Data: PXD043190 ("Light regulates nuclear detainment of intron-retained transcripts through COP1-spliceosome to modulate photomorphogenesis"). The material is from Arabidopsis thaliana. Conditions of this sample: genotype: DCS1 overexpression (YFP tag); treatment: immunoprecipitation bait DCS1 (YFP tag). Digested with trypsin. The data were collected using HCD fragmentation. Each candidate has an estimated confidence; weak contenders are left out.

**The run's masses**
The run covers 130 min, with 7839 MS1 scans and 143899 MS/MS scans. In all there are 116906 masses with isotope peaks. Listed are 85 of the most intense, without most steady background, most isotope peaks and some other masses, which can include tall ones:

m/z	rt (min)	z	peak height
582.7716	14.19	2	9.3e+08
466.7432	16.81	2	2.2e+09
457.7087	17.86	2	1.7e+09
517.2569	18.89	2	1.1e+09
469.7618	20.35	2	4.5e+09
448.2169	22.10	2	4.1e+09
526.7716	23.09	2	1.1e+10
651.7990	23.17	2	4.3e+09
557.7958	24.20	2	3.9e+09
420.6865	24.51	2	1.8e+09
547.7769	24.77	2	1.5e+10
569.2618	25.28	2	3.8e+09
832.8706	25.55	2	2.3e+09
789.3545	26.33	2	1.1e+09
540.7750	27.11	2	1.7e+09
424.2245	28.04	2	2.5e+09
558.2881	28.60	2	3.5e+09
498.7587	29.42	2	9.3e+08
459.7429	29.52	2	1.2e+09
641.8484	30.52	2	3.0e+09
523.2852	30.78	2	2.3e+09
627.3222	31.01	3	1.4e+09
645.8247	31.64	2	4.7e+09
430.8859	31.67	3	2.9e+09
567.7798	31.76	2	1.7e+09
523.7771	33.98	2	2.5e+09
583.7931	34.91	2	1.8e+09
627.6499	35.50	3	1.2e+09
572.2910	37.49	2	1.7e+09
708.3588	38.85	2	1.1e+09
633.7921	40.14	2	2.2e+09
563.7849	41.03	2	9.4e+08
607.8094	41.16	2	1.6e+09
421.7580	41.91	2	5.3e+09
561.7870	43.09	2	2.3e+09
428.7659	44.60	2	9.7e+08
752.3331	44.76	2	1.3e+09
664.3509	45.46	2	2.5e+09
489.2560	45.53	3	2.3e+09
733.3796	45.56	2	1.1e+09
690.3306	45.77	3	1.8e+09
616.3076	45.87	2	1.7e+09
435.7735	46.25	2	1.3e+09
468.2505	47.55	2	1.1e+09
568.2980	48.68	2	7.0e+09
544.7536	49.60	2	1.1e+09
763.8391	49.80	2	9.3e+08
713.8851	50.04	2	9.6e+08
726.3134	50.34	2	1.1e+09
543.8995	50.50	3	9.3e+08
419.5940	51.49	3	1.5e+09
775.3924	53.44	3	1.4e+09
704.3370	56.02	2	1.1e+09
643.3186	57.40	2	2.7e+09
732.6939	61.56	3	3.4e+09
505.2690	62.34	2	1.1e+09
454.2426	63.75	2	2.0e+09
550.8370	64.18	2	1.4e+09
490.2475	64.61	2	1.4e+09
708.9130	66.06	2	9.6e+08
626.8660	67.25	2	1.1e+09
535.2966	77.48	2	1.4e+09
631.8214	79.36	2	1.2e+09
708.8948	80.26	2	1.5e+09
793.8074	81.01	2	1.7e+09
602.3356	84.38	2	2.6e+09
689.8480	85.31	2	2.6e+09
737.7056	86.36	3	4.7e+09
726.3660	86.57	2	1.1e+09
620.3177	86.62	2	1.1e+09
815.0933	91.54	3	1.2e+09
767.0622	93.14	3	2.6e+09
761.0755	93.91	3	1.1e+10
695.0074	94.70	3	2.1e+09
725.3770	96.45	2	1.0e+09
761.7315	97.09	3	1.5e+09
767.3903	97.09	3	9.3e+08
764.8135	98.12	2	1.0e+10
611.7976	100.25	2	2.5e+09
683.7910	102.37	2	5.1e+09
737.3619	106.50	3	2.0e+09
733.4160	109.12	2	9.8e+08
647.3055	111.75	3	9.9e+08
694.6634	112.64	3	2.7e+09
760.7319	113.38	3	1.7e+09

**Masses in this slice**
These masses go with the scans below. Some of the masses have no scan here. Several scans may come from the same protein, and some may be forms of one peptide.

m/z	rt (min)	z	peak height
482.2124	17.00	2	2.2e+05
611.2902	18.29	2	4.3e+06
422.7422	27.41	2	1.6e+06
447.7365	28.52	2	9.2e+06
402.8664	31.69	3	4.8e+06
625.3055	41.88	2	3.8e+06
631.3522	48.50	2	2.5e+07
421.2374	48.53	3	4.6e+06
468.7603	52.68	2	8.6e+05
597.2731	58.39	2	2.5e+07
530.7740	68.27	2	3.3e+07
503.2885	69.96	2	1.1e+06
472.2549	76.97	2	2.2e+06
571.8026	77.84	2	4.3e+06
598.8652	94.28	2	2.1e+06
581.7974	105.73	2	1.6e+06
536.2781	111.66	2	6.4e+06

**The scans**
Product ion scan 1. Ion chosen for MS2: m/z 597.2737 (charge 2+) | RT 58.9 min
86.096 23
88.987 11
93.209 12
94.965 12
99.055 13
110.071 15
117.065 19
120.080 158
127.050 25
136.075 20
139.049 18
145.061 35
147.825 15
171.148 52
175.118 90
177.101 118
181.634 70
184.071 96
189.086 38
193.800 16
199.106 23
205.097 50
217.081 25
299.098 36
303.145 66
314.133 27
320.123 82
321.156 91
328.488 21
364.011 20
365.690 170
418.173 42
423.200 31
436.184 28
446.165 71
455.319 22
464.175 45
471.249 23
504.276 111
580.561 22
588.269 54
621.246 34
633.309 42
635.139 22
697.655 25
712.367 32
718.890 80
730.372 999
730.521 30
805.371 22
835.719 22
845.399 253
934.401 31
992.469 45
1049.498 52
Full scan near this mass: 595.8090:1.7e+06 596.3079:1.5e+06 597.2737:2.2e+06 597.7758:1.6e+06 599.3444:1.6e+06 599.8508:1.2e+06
Annotation:
  86.096 Imm-L/I
  117.065 a2+
  120.080 Imm-F
  127.050 b2-H2O+
  145.061 b2+
  175.118 y1+
  177.101 int. GF-CO
  184.071 b3-H2O+
  189.086 int. ES-CO
  205.097 int. GF
  217.081 int. ES
  314.133 int. PES
  320.123 int. GFD
  365.690 y6++
  423.200 y7++
  436.184 a5+
  446.165 b5-H2O+
  464.175 b5+
  504.276 y4+
  588.269 precursor-H2O++
  633.309 y5+
  712.367 y6-H2O+
  730.372 y6+
  845.399 y7+
  992.469 y8+
  1049.498 y9+
Match: GSGFDPESLER (99%)
Protein: hypothetical protein (AT9943_LOCUS7035, A0A7G2E9Y2)

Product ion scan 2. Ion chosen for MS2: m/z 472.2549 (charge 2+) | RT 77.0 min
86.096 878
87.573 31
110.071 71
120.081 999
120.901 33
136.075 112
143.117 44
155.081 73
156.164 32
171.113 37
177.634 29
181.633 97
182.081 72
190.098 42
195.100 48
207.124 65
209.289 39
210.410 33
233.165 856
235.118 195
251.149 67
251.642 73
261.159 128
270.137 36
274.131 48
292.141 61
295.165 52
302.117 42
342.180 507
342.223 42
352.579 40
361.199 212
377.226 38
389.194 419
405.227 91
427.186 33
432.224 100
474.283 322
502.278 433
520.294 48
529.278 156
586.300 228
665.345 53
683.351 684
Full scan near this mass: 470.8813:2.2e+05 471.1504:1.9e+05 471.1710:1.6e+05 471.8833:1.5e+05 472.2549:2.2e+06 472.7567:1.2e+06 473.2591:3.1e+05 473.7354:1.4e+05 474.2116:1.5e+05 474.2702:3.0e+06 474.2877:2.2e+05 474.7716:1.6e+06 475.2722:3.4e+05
Annotation:
  86.096 Imm-L/I
  110.071 Imm-H
  120.081 Imm-F
  136.075 Imm-Y
  155.081 int. PG
  182.081 y1+
  207.124 int. PH-CO
  233.165 a2+
  235.118 int. PH
  251.149 int. HL
  261.159 b2+
  292.141 int. GPH
  295.165 y2+
  342.180 y6++
  389.194 int. PGPH
  405.227 int. GPHL
  432.224 y3+
  502.278 int. PGPHL
  529.278 y4+
  586.300 y5+
  683.351 y6+
Match: LFPGPHLY (99%)
Protein: AT3g61870/F21F14_40 (F21F14.40, Q9M277)

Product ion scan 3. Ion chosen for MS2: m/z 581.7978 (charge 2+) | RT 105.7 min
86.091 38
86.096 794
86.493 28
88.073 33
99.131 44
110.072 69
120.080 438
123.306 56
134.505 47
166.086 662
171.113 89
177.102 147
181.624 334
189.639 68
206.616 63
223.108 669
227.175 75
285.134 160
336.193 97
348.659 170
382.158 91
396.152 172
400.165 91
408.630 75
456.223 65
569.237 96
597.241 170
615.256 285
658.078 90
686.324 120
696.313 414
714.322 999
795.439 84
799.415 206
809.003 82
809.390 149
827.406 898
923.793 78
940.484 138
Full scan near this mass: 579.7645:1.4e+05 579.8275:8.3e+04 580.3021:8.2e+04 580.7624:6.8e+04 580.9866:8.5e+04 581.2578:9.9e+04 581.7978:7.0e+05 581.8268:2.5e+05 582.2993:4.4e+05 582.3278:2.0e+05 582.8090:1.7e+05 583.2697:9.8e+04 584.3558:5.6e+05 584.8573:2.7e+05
Annotation:
  86.096 Imm-L/I
  110.072 Imm-H
  120.080 Imm-F
  166.086 y1+
  171.113 int. LG
  223.108 y2+
  227.175 int. LL
  285.134 b2+
  336.193 y3+
  348.659 b7-H2O++
  382.158 b3-H2O+
  400.165 b3+
  597.241 b6-H2O+
  615.256 b6+
  686.324 a7+
  696.313 b7-H2O+
  714.322 b7+
  799.415 a8+
  809.390 b8-H2O+
  827.406 b8+
  940.484 b9+
Match: HFDAGSVLLGF (99%)
Protein: AT3g61870/F21F14_40 (F21F14.40, Q9M277)

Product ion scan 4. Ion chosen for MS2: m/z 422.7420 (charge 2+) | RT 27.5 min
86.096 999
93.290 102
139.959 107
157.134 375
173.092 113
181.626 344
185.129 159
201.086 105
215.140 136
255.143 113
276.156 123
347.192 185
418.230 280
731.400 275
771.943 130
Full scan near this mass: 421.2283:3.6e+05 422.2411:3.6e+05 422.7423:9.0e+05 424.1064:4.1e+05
Annotation:
  86.096 Imm-L/I
  157.134 a2+
  173.092 int. AE-CO
  185.129 b2+
  201.086 int. AE
  276.156 y2+
  347.192 y3+
  418.230 y4+
  731.400 y7+
Match: LAELAAEK (95%)
Protein: hypothetical protein (AT9943_LOCUS7035, A0A7G2E9Y2) (or a close relative)

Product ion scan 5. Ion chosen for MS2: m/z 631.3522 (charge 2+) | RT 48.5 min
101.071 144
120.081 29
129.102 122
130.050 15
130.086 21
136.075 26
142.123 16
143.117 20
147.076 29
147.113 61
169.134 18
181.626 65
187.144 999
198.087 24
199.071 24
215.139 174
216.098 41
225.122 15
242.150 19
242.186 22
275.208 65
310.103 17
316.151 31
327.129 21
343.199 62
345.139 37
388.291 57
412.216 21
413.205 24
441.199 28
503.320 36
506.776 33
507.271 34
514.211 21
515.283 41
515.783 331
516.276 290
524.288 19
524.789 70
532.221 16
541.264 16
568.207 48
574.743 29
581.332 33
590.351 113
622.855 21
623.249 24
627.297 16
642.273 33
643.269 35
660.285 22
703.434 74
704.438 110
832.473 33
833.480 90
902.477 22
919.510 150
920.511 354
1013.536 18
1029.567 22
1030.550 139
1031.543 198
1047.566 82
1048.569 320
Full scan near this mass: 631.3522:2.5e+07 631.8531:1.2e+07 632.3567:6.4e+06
Annotation:
  101.071 Imm-Q
  129.102 y1-H2O+
  130.086 y1-NH3+
  147.113 y1+
  187.144 a2+
  198.087 int. QS-H2O
  215.139 b2+
  216.098 int. QS
  242.150 int. IQ
  242.186 int. LK
  275.208 y2+
  316.151 int. ISD
  327.129 int. QSE-H2O
  343.199 b3+
  345.139 int. QSE
  388.291 y3+
  412.216 b4-H2O+
  413.205 b4-NH3+
  503.320 y4+
  515.283 y9-H2O++
  524.288 y9++
  541.264 b5-H2O+
  590.351 y5+
  703.434 y6+
  832.473 y7+
  902.477 y8-NH3+
  919.510 y8+
  1029.567 y9-H2O+
  1030.550 y9-NH3+
  1047.566 y9+
Match: TIQSEISDLKK (99%)
Protein: AT3g61870/F21F14_40 (F21F14.40, Q9M277)

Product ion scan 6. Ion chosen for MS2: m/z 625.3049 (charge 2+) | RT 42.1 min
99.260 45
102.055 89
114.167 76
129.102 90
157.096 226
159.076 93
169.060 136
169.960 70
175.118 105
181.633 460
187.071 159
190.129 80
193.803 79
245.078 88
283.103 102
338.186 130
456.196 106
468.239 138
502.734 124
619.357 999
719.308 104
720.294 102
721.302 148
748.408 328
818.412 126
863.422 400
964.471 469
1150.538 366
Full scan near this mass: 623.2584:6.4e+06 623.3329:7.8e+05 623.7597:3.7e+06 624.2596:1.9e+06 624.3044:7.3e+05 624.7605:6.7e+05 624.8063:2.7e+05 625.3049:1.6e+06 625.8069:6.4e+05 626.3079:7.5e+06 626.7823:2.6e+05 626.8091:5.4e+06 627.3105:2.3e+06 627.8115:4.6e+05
Annotation:
  102.055 Imm-E
  129.102 a2+
  157.096 b2+
  159.076 int. GE-CO
  169.060 int. GE-H2O
  175.118 y1+
  187.071 int. GE
  245.078 int. DE
  338.186 y2+
  619.357 y5+
  748.408 y6+
  863.422 y7+
  964.471 y8+
  1150.538 y10+
Match: VGETDEPAIYR (99%)
Protein: Dolichyl-diphosphooligosaccharide--protein glycosyltransferase 48 kDa subunit (OST48, Q944K2)

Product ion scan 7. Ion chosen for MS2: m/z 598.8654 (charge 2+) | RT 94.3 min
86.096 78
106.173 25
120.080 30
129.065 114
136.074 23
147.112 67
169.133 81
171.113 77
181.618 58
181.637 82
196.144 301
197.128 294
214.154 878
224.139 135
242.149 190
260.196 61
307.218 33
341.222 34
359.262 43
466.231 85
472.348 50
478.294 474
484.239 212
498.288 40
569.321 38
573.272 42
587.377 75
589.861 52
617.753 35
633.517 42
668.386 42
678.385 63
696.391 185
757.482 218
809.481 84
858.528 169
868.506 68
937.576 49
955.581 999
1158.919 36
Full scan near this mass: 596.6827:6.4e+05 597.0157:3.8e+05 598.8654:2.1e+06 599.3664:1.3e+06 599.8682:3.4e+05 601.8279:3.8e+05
Annotation:
  86.096 Imm-L/I
  147.112 y1+
  171.113 int. GL
  214.154 a2+
  224.139 b2-H2O+
  242.149 b2+
  260.196 y2+
  359.262 y3+
  472.348 y4+
  478.294 y9++
  484.239 int. PTGLD
  587.377 y5+
  589.861 precursor-H2O++
  757.482 y7+
  858.528 y8+
  937.576 y9-H2O+
  955.581 y9+
Match: QIPTGLDIVLK (99%)
Protein: AT3g61870/F21F14_40 (F21F14.40, Q9M277)

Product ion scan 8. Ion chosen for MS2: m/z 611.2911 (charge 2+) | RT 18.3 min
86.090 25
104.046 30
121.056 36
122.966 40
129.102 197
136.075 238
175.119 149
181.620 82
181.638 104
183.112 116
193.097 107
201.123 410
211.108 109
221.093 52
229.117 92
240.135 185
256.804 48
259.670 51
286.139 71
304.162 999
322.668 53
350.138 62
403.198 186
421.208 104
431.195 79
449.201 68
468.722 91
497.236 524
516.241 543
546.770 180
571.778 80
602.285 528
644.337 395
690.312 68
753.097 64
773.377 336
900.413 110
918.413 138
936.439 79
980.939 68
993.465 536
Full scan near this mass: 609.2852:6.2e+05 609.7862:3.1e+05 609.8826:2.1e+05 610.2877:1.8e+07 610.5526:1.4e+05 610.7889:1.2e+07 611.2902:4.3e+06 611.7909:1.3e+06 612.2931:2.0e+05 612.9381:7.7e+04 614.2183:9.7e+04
Annotation:
  136.075 Imm-Y
  175.119 y1+
  193.097 int. GY-CO
  201.123 a2+
  211.108 b2-H2O+
  221.093 int. GY
  229.117 b2+
  286.139 b3+
  304.162 y2+
  322.668 y5++
  421.208 a4+
  431.195 b4-H2O+
  449.201 b4+
  468.722 y7++
  497.236 y8++
  516.241 y4+
  546.770 y9++
  602.285 precursor-H2O++
  644.337 y5+
  773.377 y6+
  900.413 b8-H2O+
  918.413 b8+
  936.439 y7+
  993.465 y8+
Match: EVGYEKPDER (99%)
Protein: hypothetical protein (AT9943_LOCUS1224, A0A7G2DWR3)

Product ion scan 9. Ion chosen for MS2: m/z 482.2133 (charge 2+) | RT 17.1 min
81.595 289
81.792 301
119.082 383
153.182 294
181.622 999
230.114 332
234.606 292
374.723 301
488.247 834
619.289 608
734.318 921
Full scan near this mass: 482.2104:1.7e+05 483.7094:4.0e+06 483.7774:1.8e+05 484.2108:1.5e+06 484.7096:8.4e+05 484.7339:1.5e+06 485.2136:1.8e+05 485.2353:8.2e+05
Annotation:
  230.114 b2+
  488.247 y4+
  619.289 y5+
  734.318 y6+
Match: TQDMPSER (90%)
Protein: FAD synthetase 2, chloroplastic (RIBF2, Q8VZR0)

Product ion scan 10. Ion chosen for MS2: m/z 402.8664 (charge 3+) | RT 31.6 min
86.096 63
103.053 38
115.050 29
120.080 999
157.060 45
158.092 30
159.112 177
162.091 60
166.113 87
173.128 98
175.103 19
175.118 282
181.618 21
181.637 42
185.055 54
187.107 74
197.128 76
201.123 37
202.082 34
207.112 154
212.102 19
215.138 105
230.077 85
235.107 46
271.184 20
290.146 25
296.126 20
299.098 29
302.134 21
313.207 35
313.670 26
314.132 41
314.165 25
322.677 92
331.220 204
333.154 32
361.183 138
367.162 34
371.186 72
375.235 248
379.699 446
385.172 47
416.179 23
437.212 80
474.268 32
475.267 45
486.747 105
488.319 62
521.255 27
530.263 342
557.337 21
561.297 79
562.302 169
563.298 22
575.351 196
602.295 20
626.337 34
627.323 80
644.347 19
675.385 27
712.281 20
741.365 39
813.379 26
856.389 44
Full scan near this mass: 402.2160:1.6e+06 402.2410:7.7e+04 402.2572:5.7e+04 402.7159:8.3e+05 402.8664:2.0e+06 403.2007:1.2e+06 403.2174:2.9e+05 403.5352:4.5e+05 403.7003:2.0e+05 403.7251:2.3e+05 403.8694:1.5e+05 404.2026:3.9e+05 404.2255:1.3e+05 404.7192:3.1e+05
Annotation:
  120.080 Imm-F
  158.092 y1-NH3+
  159.112 int. SV-CO
  166.113 y2++
  175.118 y1+
  187.107 int. SV
  202.082 int. DN-CO
  207.112 a2+
  212.102 int. NP
  230.077 int. DN
  235.107 b2+
  296.126 int. PTD-H2O
  302.134 int. SVD
  313.207 y2-H2O+
  313.670 y5-H2O++
  314.132 int. PTD
  314.165 y5-NH3++
  322.677 y5++
  331.220 y2+
  371.186 y6-NH3++
  379.699 y6++
  416.179 int. SVDN
  437.212 y7++
  486.747 y8++
  521.255 y9-H2O++
  530.263 y9++
  626.337 y5-H2O+
  627.323 y5-NH3+
  644.347 y5+
  741.365 y6-NH3+
  856.389 y7-NH3+
Match: FSVDNPTDRR (99%)
Protein: Dolichyl-diphosphooligosaccharide--protein glycosyltransferase 48 kDa subunit (OST48, Q944K2)

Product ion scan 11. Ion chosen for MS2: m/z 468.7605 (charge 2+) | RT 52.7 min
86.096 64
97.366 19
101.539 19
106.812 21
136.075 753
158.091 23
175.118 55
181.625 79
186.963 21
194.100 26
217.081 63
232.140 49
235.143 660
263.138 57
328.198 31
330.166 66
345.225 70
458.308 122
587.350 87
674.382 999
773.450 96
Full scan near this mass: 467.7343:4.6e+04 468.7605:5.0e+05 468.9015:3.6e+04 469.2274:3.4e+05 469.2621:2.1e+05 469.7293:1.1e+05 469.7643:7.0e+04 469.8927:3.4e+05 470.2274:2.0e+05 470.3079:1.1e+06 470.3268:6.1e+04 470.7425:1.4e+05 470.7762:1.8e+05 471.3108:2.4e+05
Annotation:
  86.096 Imm-L/I
  136.075 Imm-Y
  158.091 y1-NH3+
  175.118 y1+
  217.081 int. SE
  232.140 y2+
  235.143 a2+
  263.138 b2+
  328.198 y3-NH3+
  330.166 int. SEL
  345.225 y3+
  458.308 y4+
  587.350 y5+
  674.382 y6+
  773.450 y7+
Match: YVSELLGR (99%)
Protein: FAD synthetase 2, chloroplastic (RIBF2, Q8VZR0)

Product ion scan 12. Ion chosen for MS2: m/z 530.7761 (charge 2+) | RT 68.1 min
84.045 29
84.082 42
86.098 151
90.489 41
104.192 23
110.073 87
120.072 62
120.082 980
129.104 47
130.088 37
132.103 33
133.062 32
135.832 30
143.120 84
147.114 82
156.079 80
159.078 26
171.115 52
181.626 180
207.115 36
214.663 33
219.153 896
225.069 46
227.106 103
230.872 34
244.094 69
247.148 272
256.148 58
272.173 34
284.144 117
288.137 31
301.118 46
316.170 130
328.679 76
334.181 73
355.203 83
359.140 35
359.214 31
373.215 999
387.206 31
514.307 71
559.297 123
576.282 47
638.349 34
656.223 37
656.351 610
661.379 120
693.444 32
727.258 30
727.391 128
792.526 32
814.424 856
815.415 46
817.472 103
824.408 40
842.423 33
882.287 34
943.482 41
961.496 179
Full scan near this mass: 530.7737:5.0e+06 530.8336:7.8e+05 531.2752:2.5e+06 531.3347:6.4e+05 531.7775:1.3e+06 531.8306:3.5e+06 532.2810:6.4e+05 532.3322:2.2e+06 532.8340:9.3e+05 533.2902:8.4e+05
Annotation:
  84.045 Imm-E-H2O
  84.082 Imm-K-NH3
  120.082 Imm-F
  129.104 y1-H2O+
  130.088 y1-NH3+
  147.114 y1+
  159.078 int. SA
  219.153 a2+
  227.106 int. PE
  247.148 b2+
  256.148 int. PW-CO
  284.144 int. PW
  316.170 b3-H2O+
  328.679 y5++
  334.181 b3+
  355.203 y3-H2O+
  373.215 y3+
  387.206 b4-H2O+
  559.297 y4+
  656.351 y5+
  727.391 y6+
  814.424 y7+
  943.482 y8-H2O+
  961.496 y8+
Match: VFSAPWPEK (99%)
Protein: hypothetical protein (AT9943_LOCUS1224, A0A7G2DWR3)
Further peaks fit a co-eluting peptide: DQGVFPEIR [z=2] - b3+ 301.118, y4+ 514.307, y5+ 661.379, y7+ 817.472

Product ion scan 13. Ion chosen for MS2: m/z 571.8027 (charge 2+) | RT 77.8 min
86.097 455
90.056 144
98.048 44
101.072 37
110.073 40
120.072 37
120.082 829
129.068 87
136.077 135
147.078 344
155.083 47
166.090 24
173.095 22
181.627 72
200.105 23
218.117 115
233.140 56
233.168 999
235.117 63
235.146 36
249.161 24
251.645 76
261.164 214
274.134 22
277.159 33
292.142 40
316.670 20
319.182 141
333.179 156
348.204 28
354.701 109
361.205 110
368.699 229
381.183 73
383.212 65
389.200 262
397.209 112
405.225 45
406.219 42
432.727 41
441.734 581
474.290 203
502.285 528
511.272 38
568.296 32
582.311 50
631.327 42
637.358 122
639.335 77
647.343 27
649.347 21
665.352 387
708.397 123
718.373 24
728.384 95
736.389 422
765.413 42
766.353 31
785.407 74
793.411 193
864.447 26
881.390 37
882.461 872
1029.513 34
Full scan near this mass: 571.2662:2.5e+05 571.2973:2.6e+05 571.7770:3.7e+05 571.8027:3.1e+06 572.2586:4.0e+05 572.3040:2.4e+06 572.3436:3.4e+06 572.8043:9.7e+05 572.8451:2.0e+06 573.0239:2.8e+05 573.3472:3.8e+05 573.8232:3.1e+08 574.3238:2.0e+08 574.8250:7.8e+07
Against scan 2, this peptide measures about 199.10 Da heavier. The peaks in common include that scan's b2+. Shifted by that mass: scan 2's y1+ to 381.183 (y4+ here), y3+ to 631.327 (y6+ here), y4+ to 728.384 (y7+ here), y5+ to 785.407 (y8+ here), y6+ to 882.461 (y9+ here).
Annotation:
  86.097 Imm-L/I
  90.056 y1+
  110.073 Imm-H
  120.082 Imm-F
  129.068 y2-H2O+
  136.077 Imm-Y
  147.078 y2+
  155.083 int. PG
  200.105 y3-H2O+
  218.117 y3+
  233.168 a2+
  249.161 int. LY-CO
  261.164 b2+
  277.159 int. LY
  292.142 int. GPH
  381.183 y4+
  389.200 int. PGPH
  441.734 y9++
  502.285 int. PGPHL
  511.272 int. PHLY
  582.311 int. PHLYA
  631.327 y6+
  639.335 int. PHLYAG
  665.352 int. PGPHLY
  728.384 y7+
  785.407 y8+
  882.461 y9+
Match: LFPGPHLYAGA (99%)
Protein: AT3g61870/F21F14_40 (F21F14.40, Q9M277)

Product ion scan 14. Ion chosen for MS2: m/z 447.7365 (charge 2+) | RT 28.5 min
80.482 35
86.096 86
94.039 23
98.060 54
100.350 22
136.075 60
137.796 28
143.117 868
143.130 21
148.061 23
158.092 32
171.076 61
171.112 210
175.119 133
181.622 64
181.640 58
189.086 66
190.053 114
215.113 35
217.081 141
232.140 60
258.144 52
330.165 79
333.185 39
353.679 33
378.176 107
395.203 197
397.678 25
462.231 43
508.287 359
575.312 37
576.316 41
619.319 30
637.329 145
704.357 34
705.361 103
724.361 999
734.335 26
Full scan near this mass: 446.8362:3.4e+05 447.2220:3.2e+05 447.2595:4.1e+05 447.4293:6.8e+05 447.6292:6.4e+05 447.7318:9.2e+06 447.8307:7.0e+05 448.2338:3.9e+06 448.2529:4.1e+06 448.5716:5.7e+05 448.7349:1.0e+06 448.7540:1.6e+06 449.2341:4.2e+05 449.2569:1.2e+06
Annotation:
  86.096 Imm-L/I
  136.075 Imm-Y
  143.117 a2+
  158.092 y1-NH3+
  171.112 b2+
  175.119 y1+
  189.086 int. SE-CO
  215.113 y2-NH3+
  217.081 int. SE
  232.140 y2+
  258.144 b3+
  330.165 int. SEI
  353.679 y6-H2O++
  378.176 y3-NH3+
  395.203 y3+
  508.287 y4+
  619.319 y5-H2O+
  637.329 y5+
  724.361 y6+
Match: AVSEIYGR (99%)
Protein: Uncharacterized protein At5g48960; K19E20.8 (K19E20.8, Q8W4J4)

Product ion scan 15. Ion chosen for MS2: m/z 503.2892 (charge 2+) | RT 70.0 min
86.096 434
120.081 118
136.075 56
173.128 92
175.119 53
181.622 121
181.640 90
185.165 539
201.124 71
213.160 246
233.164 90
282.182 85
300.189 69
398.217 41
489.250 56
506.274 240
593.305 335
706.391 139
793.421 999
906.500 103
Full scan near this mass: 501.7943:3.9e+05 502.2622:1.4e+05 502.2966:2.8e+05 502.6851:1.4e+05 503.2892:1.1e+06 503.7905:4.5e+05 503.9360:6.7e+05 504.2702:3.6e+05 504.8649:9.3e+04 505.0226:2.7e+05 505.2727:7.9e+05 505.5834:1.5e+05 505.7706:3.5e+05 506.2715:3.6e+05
Annotation:
  86.096 Imm-L/I
  120.081 Imm-F
  173.128 int. LS-CO
  175.119 y1+
  185.165 a2+
  201.124 int. LS
  213.160 b2+
  282.182 b3-H2O+
  300.189 b3+
  489.250 y4-NH3+
  506.274 y4+
  593.305 y5+
  706.391 y6+
  793.421 y7+
  906.500 y8+
Match: VLSLSPSFR (99%)
Protein: Probable alpha,alpha-trehalose-phosphate synthase [UDP-forming] 9 (TPS9, Q9LRA7) (or a close relative)

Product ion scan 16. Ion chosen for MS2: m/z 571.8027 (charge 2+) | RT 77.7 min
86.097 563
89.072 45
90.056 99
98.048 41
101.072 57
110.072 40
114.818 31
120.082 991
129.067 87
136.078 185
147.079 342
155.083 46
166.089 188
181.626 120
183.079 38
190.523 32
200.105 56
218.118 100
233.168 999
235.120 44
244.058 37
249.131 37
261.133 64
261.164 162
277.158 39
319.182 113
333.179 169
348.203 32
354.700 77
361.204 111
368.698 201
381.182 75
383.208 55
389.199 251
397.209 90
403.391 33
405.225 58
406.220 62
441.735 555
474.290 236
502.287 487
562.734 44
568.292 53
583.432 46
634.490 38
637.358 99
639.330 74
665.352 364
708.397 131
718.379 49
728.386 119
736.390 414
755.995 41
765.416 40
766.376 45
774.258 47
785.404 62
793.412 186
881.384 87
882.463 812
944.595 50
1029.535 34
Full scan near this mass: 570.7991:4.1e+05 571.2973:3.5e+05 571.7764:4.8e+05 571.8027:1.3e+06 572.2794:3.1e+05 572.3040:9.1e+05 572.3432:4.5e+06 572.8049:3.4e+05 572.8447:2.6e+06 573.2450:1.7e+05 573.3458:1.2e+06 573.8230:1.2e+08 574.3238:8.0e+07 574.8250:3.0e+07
Same precursor as scan 13 and at about the same time. Shared peaks include scan 13's y1+, y2+, y3+, y4+, y7+, y8+, y9+ and y9++.
Annotation:
  86.097 Imm-L/I
  90.056 y1+
  110.072 Imm-H
  120.082 Imm-F
  129.067 y2-H2O+
  136.078 Imm-Y
  147.079 y2+
  155.083 int. PG
  200.105 y3-H2O+
  218.118 y3+
  233.168 a2+
  261.164 b2+
  277.158 int. LY
  381.182 y4+
  389.199 int. PGPH
  441.735 y9++
  502.287 int. PGPHL
  665.352 int. PGPHLY
  728.386 y7+
  785.404 y8+
  882.463 y9+
  1029.535 y10+
Match: LFPGPHLYAGA (99%)
Protein: AT3g61870/F21F14_40 (F21F14.40, Q9M277)

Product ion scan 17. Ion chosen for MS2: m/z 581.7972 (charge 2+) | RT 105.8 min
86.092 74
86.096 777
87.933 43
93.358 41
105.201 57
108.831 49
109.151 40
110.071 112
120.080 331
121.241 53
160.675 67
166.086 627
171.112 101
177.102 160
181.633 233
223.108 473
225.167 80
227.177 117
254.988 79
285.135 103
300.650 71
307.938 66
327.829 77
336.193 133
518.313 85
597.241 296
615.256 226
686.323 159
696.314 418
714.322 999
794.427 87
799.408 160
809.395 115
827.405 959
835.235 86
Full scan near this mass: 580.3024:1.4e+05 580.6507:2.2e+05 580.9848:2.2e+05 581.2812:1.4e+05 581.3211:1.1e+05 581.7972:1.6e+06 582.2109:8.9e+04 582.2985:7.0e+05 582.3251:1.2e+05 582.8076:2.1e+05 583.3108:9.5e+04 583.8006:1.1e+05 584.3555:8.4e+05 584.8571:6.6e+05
Same precursor as scan 3 and at about the same time. Recurring here: scan 3's b2+, b6+, b7+, b8+, y1+, y2+ and y3+.
Annotation:
  86.096 Imm-L/I
  110.071 Imm-H
  120.080 Imm-F
  166.086 y1+
  171.112 int. LG
  223.108 y2+
  227.177 int. LL
  285.135 b2+
  336.193 y3+
  597.241 b6-H2O+
  615.256 b6+
  686.323 a7+
  696.314 b7-H2O+
  714.322 b7+
  799.408 a8+
  809.395 b8-H2O+
  827.405 b8+
Match: HFDAGSVLLGF (99%)
Protein: AT3g61870/F21F14_40 (F21F14.40, Q9M277)

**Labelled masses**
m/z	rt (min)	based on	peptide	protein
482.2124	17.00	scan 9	TQDMPSER	RIBF2
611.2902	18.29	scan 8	EVGYEKPDER	hypothetical protein (A0A7G2DWR3)
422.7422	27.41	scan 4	LAELAAEK	hypothetical protein (A0A7G2E9Y2) (or a close relative)
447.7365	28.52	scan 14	AVSEIYGR	K19E20.8
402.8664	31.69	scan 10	FSVDNPTDRR	OST48
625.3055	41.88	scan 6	VGETDEPAIYR	OST48
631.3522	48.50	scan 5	TIQSEISDLKK	F21F14.40
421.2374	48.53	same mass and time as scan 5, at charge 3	TIQSEISDLKK	F21F14.40
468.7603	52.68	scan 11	YVSELLGR	RIBF2
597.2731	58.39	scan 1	GSGFDPESLER	hypothetical protein (A0A7G2E9Y2)
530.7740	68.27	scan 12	VFSAPWPEK	hypothetical protein (A0A7G2DWR3)
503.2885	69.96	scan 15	VLSLSPSFR	TPS9 (or a close relative)
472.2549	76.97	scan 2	LFPGPHLY	F21F14.40
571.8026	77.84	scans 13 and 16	LFPGPHLYAGA	F21F14.40
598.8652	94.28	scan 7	QIPTGLDIVLK	F21F14.40
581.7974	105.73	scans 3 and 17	HFDAGSVLLGF	F21F14.40
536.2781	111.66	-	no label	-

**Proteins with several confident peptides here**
- Scans 1 and 4: 2 peptides of hypothetical protein (AT9943_LOCUS7035, A0A7G2E9Y2). These scans cover residues 158-168 and 197-204 of its 927 residues. 1 of the peptides could also come from a close relative.
- Scans 2, 3, 5, 7, 13, 16 and 17: 5 peptides of AT3g61870/F21F14_40 (F21F14.40, Q9M277). These scans cover residues 117-127, 174-184, 203-213 and 254-264 of its 272 residues.
- Scans 6 and 10: 2 peptides of Dolichyl-diphosphooligosaccharide--protein glycosyltransferase 48 kDa subunit (OST48, Q944K2). These scans cover residues 23-32 and 302-312 of its 437 residues.
- Scans 8 and 12: 2 peptides of hypothetical protein (AT9943_LOCUS1224, A0A7G2DWR3). These scans cover residues 87-95 and 186-195 of its 255 residues.
- Scans 9 and 11: 2 peptides of FAD synthetase 2, chloroplastic (RIBF2, Q8VZR0). These scans cover residues 274-281 and 291-298 of its 367 residues.